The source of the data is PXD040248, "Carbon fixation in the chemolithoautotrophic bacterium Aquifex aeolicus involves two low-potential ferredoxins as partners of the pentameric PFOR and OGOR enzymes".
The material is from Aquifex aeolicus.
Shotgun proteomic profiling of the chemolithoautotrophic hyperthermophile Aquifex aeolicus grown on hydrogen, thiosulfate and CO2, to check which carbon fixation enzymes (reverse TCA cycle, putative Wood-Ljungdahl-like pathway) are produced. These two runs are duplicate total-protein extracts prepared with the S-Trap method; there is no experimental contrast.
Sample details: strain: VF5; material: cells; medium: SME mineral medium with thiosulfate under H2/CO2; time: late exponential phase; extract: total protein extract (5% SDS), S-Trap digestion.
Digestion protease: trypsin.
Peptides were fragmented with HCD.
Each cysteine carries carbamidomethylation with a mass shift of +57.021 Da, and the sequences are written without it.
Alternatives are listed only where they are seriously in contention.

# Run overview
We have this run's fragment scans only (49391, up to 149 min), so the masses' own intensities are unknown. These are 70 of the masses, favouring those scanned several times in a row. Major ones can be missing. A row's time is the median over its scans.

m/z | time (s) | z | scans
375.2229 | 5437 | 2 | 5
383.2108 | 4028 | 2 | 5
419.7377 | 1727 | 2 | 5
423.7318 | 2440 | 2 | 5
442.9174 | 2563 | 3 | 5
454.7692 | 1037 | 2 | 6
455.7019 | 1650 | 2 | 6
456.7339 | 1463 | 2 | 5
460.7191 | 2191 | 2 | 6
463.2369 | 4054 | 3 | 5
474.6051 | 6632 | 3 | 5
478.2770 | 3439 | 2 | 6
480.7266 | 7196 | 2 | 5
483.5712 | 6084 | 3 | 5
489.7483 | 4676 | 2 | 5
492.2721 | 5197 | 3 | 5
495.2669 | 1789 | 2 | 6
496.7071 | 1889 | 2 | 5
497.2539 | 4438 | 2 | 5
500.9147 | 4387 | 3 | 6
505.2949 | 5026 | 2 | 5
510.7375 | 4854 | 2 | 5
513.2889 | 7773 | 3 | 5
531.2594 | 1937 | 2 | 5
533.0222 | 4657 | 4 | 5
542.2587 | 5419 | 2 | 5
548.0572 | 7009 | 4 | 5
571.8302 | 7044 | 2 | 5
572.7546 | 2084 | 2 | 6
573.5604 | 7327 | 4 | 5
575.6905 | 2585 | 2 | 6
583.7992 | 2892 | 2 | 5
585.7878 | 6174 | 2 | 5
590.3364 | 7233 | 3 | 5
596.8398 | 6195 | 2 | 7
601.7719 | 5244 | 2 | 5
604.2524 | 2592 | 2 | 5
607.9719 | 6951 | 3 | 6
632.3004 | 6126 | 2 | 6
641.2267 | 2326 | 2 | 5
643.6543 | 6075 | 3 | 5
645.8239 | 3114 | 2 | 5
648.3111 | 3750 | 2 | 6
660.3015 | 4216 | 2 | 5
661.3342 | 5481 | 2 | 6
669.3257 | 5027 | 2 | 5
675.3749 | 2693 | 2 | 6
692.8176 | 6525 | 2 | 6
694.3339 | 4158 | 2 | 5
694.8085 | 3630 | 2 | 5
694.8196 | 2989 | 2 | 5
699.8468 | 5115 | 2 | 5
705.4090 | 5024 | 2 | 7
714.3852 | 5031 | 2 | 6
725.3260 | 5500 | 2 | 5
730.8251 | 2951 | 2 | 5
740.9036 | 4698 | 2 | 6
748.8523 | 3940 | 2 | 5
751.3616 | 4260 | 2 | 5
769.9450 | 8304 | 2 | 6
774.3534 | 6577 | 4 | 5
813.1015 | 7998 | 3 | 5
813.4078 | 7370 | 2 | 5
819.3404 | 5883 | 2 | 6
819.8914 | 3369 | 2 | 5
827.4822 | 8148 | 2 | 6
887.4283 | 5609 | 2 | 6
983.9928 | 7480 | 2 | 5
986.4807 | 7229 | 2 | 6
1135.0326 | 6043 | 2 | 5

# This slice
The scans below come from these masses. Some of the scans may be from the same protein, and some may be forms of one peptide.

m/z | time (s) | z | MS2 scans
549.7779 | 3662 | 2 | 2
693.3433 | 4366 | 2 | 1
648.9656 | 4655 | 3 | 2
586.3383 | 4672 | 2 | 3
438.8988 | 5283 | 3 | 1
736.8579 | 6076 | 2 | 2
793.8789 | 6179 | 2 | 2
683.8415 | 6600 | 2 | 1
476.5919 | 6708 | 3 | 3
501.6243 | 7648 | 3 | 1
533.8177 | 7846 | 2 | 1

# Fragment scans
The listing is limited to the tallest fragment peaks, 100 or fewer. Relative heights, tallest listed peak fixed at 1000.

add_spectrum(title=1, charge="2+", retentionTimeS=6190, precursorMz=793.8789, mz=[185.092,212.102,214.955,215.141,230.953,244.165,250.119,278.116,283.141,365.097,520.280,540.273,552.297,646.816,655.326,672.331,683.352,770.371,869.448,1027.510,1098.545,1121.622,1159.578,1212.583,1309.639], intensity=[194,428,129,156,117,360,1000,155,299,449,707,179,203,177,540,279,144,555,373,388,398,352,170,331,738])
Candidate sequences:
* NYPNASAVSYPFEK, 0.99
Assignments: 212.102 (internal PN) | 250.119 (a2+) | 278.116 (b2+) | 283.141 (internal PNA) | 520.280 (y4+) | 646.816 (y12-NH3++) | 655.326 (y12++) | 683.352 (y5+) | 770.371 (y6+) | 869.448 (y7+) | 1027.510 (y9+) | 1098.545 (y10+) | 1212.583 (y11+) | 1309.639 (y12+)

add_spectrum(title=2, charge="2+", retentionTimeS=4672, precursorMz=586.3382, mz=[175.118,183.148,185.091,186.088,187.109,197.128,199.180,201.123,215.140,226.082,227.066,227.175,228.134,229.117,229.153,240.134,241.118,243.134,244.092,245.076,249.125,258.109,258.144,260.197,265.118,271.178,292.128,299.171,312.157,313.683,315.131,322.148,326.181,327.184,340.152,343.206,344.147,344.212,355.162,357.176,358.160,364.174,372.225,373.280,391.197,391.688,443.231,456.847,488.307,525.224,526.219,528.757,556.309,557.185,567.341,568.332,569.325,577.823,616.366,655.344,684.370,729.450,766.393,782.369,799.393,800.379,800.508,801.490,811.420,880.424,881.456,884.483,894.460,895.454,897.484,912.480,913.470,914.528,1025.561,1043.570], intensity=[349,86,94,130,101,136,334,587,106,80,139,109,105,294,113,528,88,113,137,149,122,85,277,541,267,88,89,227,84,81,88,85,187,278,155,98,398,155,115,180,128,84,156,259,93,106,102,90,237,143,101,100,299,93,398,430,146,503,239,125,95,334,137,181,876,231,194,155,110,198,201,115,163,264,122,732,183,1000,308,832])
Candidate sequences:
* KENALQDLIK, 0.99
Assignments: 186.088 (internal NA) | 199.180 (internal LI-CO) | 201.123 (internal DL-CO) | 226.082 (internal EN-H2O) | 227.175 (internal LI) | 229.117 (internal DL) | 240.134 (b2-H2O+) | 241.118 (b2-NH3+) | 244.092 (internal EN) | 258.144 (b2+) | 260.197 (y2+) | 299.171 (internal NAL) | 315.131 (internal ENA) | 355.162 (b3-NH3+) | 357.176 (internal LQD) | 373.280 (y3+) | 391.197 (b7-H2O++) | 391.688 (b7-NH3++) | 488.307 (y4+) | 556.309 (b5+) | 577.823 (prec-NH3++) | 616.366 (y5+) | 684.370 (b6+) | 729.450 (y6+) | 782.369 (b7-NH3+) | 799.393 (b7+) | 884.483 (a8+) | 894.460 (b8-H2O+) | 895.454 (b8-NH3+) | 912.480 (b8+) | 914.528 (y8+) | 1025.561 (b9+) | 1043.570 (y9+)

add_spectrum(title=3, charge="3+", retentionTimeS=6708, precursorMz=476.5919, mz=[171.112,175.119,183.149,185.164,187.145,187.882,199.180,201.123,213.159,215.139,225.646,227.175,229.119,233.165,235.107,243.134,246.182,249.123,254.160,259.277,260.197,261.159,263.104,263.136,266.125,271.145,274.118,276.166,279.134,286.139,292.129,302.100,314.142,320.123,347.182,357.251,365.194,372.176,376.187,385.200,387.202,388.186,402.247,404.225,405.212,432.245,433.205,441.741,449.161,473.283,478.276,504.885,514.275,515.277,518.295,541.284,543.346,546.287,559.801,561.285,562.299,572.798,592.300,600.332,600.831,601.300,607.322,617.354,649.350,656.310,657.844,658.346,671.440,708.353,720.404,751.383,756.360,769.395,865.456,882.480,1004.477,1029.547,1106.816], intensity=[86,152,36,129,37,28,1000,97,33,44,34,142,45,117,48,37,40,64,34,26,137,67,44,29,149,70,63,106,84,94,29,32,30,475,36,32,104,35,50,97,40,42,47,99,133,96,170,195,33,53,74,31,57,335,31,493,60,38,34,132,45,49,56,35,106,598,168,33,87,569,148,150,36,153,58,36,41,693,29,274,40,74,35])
Candidate sequences:
* IIGDFLLDHQTR, 0.99
Assignments: 171.112 (internal IG) | 175.119 (y1+) | 199.180 (a2+) | 201.123 (internal LD-CO) | 227.175 (b2+) | 229.119 (internal LD) | 233.165 (internal FL-CO) | 235.107 (internal DF-CO) | 261.159 (internal FL) | 263.104 (internal DF) | 266.125 (internal HQ) | 271.145 (y4++) | 276.166 (y2+) | 286.139 (internal IGD) | 320.123 (internal GDF) | 376.187 (internal DFL) | 385.200 (y6++) | 387.202 (y3-NH3+) | 404.225 (y3+) | 433.205 (internal IGDF) | 441.741 (y7++) | 515.277 (y8++) | 518.295 (a5+) | 541.284 (y4+) | 546.287 (b5+) | 592.300 (y10-H2O++) | 601.300 (y10++) | 656.310 (y5+) | 657.844 (y11++) | 658.346 (y11++ isotope) | 751.383 (y6-H2O+) | 769.395 (y6+) | 865.456 (y7-NH3+) | 882.480 (y7+) | 1029.547 (y8+)

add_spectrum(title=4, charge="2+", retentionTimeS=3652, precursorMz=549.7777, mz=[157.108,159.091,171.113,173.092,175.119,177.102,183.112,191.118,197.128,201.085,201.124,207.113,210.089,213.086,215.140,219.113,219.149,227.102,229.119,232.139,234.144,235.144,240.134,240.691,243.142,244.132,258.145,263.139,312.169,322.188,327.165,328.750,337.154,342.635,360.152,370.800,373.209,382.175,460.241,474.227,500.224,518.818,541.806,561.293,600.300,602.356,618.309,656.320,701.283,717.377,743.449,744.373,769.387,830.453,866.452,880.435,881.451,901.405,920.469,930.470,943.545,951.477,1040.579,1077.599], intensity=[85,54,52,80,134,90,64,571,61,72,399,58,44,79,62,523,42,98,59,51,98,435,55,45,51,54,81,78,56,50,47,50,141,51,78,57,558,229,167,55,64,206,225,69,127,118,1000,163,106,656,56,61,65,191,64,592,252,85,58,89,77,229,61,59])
Candidate sequences:
* FAYVGTSPEK, 0.99
Assignments: 191.118 (a2+) | 219.113 (b2+) | 227.102 (internal PE) | 235.144 (internal YV-CO) | 258.145 (y2-H2O+) | 263.139 (internal YV) | 373.209 (y3+) | 382.175 (b3+) | 460.241 (y4+) | 561.293 (y5+) | 600.300 (y6-H2O+) | 618.309 (y6+) | 717.377 (y7+) | 880.435 (y8+) | 951.477 (y9+)

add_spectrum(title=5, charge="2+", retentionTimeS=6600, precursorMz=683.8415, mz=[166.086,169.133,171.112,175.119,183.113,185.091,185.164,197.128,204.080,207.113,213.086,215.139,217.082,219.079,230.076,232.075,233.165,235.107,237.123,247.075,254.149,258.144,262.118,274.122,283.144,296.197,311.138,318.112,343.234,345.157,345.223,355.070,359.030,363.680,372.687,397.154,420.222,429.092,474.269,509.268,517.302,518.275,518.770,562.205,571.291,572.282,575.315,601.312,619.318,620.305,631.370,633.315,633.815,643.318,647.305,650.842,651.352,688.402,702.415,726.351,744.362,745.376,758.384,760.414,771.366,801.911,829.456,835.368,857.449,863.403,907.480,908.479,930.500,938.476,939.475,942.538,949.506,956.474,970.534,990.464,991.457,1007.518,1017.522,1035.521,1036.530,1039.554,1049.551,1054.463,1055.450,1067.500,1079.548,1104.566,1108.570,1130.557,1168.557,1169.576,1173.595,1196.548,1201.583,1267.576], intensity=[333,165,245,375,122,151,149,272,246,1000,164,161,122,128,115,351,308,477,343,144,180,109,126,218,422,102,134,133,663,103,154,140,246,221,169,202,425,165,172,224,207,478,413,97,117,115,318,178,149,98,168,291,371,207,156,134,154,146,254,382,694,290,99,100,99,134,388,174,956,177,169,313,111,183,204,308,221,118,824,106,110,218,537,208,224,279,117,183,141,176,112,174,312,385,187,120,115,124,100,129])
Candidate sequences:
* REGTQATILCAF, 0.99
Assignments: 166.086 (y1+) | 237.123 (y2+) | 345.157 (internal LCA) | 363.680 (b7-H2O++) | 372.687 (b7++) | 397.154 (y3+) | 420.222 (b8-H2O++) | 572.282 (b5+) | 601.312 (b11++) | 643.318 (b6+) | 726.351 (b7-H2O+) | 744.362 (b7+) | 829.456 (a8+) | 857.449 (b8+) | 942.538 (a9+) | 970.534 (b9+) | 1130.557 (b10+) | 1201.583 (b11+)

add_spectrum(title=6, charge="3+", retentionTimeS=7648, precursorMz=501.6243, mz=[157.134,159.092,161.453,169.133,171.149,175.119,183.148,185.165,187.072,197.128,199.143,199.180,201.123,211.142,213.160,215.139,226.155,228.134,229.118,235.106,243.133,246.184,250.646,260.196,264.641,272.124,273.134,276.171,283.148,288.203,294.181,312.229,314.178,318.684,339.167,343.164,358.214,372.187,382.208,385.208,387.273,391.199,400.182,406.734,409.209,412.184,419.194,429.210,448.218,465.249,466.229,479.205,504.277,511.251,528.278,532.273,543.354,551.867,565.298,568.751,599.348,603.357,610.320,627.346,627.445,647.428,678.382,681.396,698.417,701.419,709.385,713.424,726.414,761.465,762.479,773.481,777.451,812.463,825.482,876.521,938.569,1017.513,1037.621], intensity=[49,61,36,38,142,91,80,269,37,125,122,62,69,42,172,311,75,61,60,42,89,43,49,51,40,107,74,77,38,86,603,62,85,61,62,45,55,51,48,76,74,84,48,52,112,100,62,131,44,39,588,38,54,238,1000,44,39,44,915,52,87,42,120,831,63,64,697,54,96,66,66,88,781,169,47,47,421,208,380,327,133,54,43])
Candidate sequences:
* KGENVVVVLVGDFK, 0.99
Assignments: 171.149 (internal VV-CO) | 185.165 (internal VL-CO) | 187.072 (internal GE) | 199.143 (internal VV) | 213.160 (internal VL) | 264.641 (b5++) | 272.124 (internal VGD) | 276.171 (y2-H2O+) | 294.181 (y2+) | 312.229 (internal VVL) | 314.178 (b6++) | 385.208 (internal LVGD) | 391.199 (y3-H2O+) | 400.182 (internal GENV) | 409.209 (y3+) | 412.184 (b4-NH3+) | 419.194 (internal VGDF) | 429.210 (b4+) | 448.218 (y4-H2O+) | 466.229 (y4+) | 511.251 (b5-NH3+) | 528.278 (b5+) | 565.298 (y5+) | 599.348 (a6+) | 610.320 (b6-NH3+) | 627.346 (b6+) | 678.382 (y6+) | 698.417 (a7+) | 709.385 (b7-NH3+) | 726.414 (b7+) | 777.451 (y7+) | 825.482 (b8+) | 876.521 (y8+) | 938.569 (b9+)

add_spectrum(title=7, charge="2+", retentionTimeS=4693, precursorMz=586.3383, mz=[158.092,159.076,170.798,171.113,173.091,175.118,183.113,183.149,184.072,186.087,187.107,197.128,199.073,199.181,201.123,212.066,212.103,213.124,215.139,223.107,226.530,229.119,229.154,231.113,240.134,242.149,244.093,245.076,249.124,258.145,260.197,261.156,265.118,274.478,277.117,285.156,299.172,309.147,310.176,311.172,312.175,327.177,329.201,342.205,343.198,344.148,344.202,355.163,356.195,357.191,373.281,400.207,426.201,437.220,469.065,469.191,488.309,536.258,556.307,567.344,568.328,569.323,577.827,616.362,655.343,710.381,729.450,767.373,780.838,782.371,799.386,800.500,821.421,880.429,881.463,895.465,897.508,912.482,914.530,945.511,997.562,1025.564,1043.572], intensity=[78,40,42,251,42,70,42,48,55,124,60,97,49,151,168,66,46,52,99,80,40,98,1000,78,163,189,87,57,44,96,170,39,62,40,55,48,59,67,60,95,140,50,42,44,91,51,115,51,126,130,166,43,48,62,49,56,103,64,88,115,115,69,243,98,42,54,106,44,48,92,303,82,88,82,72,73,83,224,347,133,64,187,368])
Same precursor as scan 2 and at about the same time. The peaks in common include scan 2's b9+, y2+, y3+, y4+, y5+, y6+, y8+ and y9+.
Candidate sequences:
* KENALQDLIK, 0.99
Assignments: 240.134 (b2-H2O+) | 258.145 (b2+) | 260.197 (y2+) | 299.172 (internal NAL) | 342.205 (internal DLI) | 355.163 (b3-NH3+) | 373.281 (y3+) | 426.201 (b4-NH3+) | 488.309 (y4+) | 556.307 (b5+) | 577.827 (prec-NH3++) | 616.362 (y5+) | 729.450 (y6+) | 782.371 (b7-NH3+) | 799.386 (b7+) | 897.508 (y8-NH3+) | 912.482 (b8+) | 914.530 (y8+) | 997.562 (a9+) | 1025.564 (b9+) | 1043.572 (y9+)

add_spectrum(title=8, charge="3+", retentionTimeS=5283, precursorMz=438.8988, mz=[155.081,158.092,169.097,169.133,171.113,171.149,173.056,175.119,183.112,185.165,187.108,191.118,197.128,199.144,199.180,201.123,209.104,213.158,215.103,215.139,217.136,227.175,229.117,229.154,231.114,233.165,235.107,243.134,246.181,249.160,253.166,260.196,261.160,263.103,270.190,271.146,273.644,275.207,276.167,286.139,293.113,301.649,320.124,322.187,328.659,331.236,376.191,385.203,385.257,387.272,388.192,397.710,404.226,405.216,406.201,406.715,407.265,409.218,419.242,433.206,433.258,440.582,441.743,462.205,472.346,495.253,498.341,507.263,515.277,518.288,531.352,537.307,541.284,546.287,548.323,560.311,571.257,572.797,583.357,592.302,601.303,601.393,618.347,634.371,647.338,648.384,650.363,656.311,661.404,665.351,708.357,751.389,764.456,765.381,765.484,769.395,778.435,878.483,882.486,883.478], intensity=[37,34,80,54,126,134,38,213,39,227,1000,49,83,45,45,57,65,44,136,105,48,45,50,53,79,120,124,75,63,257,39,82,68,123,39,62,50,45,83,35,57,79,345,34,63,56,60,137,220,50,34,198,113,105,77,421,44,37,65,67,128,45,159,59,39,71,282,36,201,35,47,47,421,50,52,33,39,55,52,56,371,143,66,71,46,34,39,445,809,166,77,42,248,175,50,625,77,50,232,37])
Against scan 3, the neutral mass is about 113.08 Da lighter. Shared peaks include that scan's y4++, y5+, y6+, y6++, y7+, y7++, y8++ and y10++. Moved by the same mass: scan 3's b5+ to 433.206 (b4+ here).
Candidate sequences:
* IGDFLLDHQTR, 0.99
Assignments: 158.092 (y1-NH3+) | 171.113 (b2+) | 175.119 (y1+) | 271.146 (y4++) | 276.167 (y2+) | 286.139 (b3+) | 320.124 (internal GDF) | 328.659 (y5++) | 385.203 (y6++) | 404.226 (y3+) | 405.216 (a4+) | 433.206 (b4+) | 441.743 (y7++) | 515.277 (y8++) | 541.284 (y4+) | 546.287 (b5+) | 592.302 (y10-H2O++) | 601.303 (y10++) | 656.311 (y5+) | 751.389 (y6-H2O+) | 769.395 (y6+) | 882.486 (y7+)

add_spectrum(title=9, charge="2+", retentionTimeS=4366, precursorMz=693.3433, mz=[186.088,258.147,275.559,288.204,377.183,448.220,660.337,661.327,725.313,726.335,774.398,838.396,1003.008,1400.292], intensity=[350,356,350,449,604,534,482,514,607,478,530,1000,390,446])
Candidate sequences:
* VYNAVLGEGM(ox)TSK at M+1, 0.90
Assignments: 377.183 (b3+) | 448.220 (b4+) | 725.313 (y7+) | 774.398 (y8-CH4SO+) | 838.396 (y8+)

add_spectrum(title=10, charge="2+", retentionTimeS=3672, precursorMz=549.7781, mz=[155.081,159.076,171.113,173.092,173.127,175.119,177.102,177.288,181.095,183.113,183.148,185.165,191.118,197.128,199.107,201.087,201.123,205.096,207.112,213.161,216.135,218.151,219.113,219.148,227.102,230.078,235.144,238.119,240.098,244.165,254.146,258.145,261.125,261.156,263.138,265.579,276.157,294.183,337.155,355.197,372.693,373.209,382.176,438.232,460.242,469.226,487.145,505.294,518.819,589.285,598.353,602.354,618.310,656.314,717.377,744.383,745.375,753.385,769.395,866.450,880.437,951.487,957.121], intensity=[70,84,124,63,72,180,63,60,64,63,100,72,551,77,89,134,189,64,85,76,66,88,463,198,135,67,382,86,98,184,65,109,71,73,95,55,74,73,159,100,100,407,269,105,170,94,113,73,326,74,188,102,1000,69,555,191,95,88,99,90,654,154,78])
The same precursor as scan 4 and at about the same time. The peaks in common include that scan's b2+, b3+, y3+, y4+, y6+, y7+, y8+ and y9+.
Candidate sequences:
* FAYVGTSPEK, 0.99
Assignments: 159.076 (internal GT) | 191.118 (a2+) | 199.107 (internal PE-CO) | 219.113 (b2+) | 227.102 (internal PE) | 235.144 (internal YV-CO) | 258.145 (y2-H2O+) | 263.138 (internal YV) | 276.157 (y2+) | 355.197 (y3-H2O+) | 373.209 (y3+) | 382.176 (b3+) | 460.242 (y4+) | 618.310 (y6+) | 717.377 (y7+) | 880.437 (y8+) | 951.487 (y9+)

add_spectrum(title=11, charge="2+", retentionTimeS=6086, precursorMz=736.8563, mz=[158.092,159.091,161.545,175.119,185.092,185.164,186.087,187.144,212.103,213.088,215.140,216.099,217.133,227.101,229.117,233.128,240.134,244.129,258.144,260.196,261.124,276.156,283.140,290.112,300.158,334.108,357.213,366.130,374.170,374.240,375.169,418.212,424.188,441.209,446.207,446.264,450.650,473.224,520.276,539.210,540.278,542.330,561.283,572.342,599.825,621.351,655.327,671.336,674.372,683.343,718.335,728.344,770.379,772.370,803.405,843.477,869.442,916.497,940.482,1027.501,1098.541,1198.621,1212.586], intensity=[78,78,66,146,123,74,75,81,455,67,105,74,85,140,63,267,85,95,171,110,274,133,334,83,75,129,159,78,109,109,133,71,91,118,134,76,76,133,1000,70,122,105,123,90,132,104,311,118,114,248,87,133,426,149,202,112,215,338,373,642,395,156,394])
Compared with scan 1, the neutral mass is about 114.05 Da lighter. Recurring here: scan 1's y4+, y5+, y6+, y7+, y9+, y10+, y11+ and y12++.
Candidate sequences:
* YPNASAVSYPFEK, 0.99
Assignments: 158.092 (internal NA-CO) | 186.087 (internal NA) | 212.103 (internal PN) | 233.128 (a2+) | 258.144 (y2-H2O+) | 261.124 (b2+) | 276.156 (y2+) | 283.140 (internal PNA) | 374.170 (internal PFE) | 375.169 (b3+) | 418.212 (a4+) | 441.209 (internal PNASA) | 446.207 (b4+) | 520.276 (y4+) | 540.278 (internal PNASAV) | 655.327 (y12++) | 683.343 (y5+) | 728.344 (prec-NH3++) | 770.379 (y6+) | 772.370 (b8-H2O+) | 869.442 (y7+) | 940.482 (y8+) | 1027.501 (y9+) | 1098.541 (y10+) | 1212.586 (y11+)

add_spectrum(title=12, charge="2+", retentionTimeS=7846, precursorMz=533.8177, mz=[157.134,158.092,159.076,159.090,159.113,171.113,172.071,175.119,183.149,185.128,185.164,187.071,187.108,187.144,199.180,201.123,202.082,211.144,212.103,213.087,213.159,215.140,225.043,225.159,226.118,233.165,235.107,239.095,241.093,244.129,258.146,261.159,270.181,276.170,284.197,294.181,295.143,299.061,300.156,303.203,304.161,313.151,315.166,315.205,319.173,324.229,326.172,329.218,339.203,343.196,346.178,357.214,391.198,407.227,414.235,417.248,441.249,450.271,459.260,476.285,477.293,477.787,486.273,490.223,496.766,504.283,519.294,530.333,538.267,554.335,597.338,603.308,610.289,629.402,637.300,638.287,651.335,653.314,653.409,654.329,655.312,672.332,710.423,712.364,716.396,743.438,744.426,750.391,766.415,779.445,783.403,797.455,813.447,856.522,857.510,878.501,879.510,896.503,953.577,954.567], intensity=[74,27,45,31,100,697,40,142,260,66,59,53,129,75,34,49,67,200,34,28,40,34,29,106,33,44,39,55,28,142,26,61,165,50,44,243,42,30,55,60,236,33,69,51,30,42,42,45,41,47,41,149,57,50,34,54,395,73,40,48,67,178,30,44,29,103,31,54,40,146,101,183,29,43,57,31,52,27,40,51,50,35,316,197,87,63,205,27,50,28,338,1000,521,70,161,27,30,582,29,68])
Candidate sequences:
* GLVSGVIFFK, 0.99
Assignments: 171.113 (b2+) | 226.118 (internal VSG-H2O) | 244.129 (internal VSG) | 270.181 (b3+) | 276.170 (y2-H2O+) | 294.181 (y2+) | 329.218 (a4+) | 339.203 (b4-H2O+) | 343.196 (internal VSGV) | 357.214 (b4+) | 414.235 (b5+) | 417.248 (internal GVIF) | 441.249 (y3+) | 554.335 (y4+) | 653.409 (y5+) | 710.423 (y6+) | 779.445 (y7-H2O+) | 797.455 (y7+)
Probable second peptide in the scan: AVLADFFGVK, charge 2, m/z 533.80; its peaks: 284.197 (b3+) | 303.203 (y3+) | 450.271 (y4+) | 597.338 (y5+) | 712.364 (y6+) | 783.403 (y7+)

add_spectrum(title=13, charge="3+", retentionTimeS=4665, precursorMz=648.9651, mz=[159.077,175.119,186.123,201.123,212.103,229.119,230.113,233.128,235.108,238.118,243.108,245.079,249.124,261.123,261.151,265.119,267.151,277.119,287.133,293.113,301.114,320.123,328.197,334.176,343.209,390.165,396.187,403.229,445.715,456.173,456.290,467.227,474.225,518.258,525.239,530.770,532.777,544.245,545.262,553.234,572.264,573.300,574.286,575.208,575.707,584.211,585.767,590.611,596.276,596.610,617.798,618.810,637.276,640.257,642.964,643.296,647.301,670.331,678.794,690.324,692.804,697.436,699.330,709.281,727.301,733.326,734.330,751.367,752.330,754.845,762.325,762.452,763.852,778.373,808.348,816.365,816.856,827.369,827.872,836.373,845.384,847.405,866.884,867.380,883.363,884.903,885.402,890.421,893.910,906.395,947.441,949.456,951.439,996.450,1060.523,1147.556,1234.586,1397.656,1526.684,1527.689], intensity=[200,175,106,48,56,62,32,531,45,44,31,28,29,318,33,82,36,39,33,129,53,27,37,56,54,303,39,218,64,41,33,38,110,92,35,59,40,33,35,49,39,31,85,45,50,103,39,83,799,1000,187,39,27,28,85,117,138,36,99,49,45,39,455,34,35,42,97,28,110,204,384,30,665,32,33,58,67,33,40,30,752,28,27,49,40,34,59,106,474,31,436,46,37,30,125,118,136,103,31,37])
Candidate sequences:
* GTPYEYSSLGKDEDVER, 0.99
Assignments: 159.077 (b2+) | 175.119 (y1+) | 186.123 (internal GK) | 201.123 (internal SL) | 229.119 (internal VE) | 233.128 (internal PY-CO) | 238.118 (b3-H2O+) | 261.123 (internal PY) | 265.119 (internal YE-CO) | 287.133 (y2-NH3+) | 293.113 (internal YE) | 390.165 (internal PYE) | 403.229 (y3+) | 445.715 (y7++) | 456.173 (internal YEY) | 474.225 (y8++) | 518.258 (y4+) | 530.770 (y9++) | 574.286 (y10++) | 596.276 (y15+++) | 596.610 (y15+++ isotope) | 617.798 (y11++) | 640.257 (internal PYEYS) | 642.964 (prec-H2O+++) | 643.296 (prec-NH3+++) | 647.301 (y5+) | 690.324 (y12-H2O++) | 699.330 (y12++) | 754.845 (y13-H2O++) | 762.325 (y6+) | 763.852 (y13++) | 836.373 (y14-H2O++) | 845.384 (y14++) | 884.903 (y15-H2O++) | 885.402 (y15-NH3++) | 890.421 (y7+) | 893.910 (y15++) | 947.441 (y8+) | 1060.523 (y9+) | 1147.556 (y10+) | 1234.586 (y11+) | 1397.656 (y12+) | 1526.684 (y13+) | 1527.689 (y13+ isotope)

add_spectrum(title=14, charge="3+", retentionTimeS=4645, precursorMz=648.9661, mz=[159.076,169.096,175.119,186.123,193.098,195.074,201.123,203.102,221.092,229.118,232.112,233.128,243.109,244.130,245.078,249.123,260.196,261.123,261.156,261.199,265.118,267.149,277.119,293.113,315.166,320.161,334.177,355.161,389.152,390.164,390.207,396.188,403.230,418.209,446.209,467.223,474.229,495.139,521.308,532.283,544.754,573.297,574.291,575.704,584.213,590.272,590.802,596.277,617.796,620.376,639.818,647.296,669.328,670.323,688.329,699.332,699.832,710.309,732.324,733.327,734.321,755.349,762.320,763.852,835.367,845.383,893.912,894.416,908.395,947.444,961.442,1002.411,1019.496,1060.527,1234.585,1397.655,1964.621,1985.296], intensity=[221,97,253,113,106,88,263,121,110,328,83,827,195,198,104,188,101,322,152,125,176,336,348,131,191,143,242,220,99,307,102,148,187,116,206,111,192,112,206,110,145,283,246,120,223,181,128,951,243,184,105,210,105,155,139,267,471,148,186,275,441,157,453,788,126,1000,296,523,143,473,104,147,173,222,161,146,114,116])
Same precursor as scan 13 and at about the same time. Recurring here: scan 13's y11+, y11++, y12+, y12++, y13++, y14++, y15++ and y15+++.
Candidate sequences:
* GTPYEYSSLGKDEDVER, 0.99
Assignments: 159.076 (b2+) | 175.119 (y1+) | 390.164 (internal PYE) | 403.230 (y3+) | 474.229 (y8++) | 596.277 (y15+++) | 617.796 (y11++) | 647.296 (y5+) | 699.332 (y12++) | 762.320 (y6+) | 763.852 (y13++) | 845.383 (y14++) | 893.912 (y15++) | 894.416 (y15++ isotope) | 947.444 (y8+) | 1060.527 (y9+) | 1234.585 (y11+) | 1397.655 (y12+)

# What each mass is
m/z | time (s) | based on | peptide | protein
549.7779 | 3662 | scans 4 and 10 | FAYVGTSPEK | ymxG
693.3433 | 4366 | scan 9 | VYNAVLGEGM(ox)TSK at M+1 | ymxG
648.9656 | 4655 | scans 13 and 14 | GTPYEYSSLGKDEDVER | ymxG
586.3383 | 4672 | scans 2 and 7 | KENALQDLIK | ymxG
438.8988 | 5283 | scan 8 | IGDFLLDHQTR | ymxG
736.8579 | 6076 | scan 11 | YPNASAVSYPFEK | ymxG
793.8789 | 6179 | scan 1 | NYPNASAVSYPFEK | ymxG
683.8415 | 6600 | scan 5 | REGTQATILCAF | ymxG
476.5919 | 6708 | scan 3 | IIGDFLLDHQTR | ymxG
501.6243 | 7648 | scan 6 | KGENVVVVLVGDFK | ymxG
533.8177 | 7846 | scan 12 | GLVSGVIFFK | ymxG

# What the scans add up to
- Scans 1, 2, 3, 4, 5, 6, 7, 8, 9, 10, 11, 12, 13 and 14: 11 peptides of Processing protease (ymxG, O67945). These scans cover residues 41-50, 75-88, 167-183, 198-211, 250-261, 276-288, 317-336 and 355-366 of its 419 residues.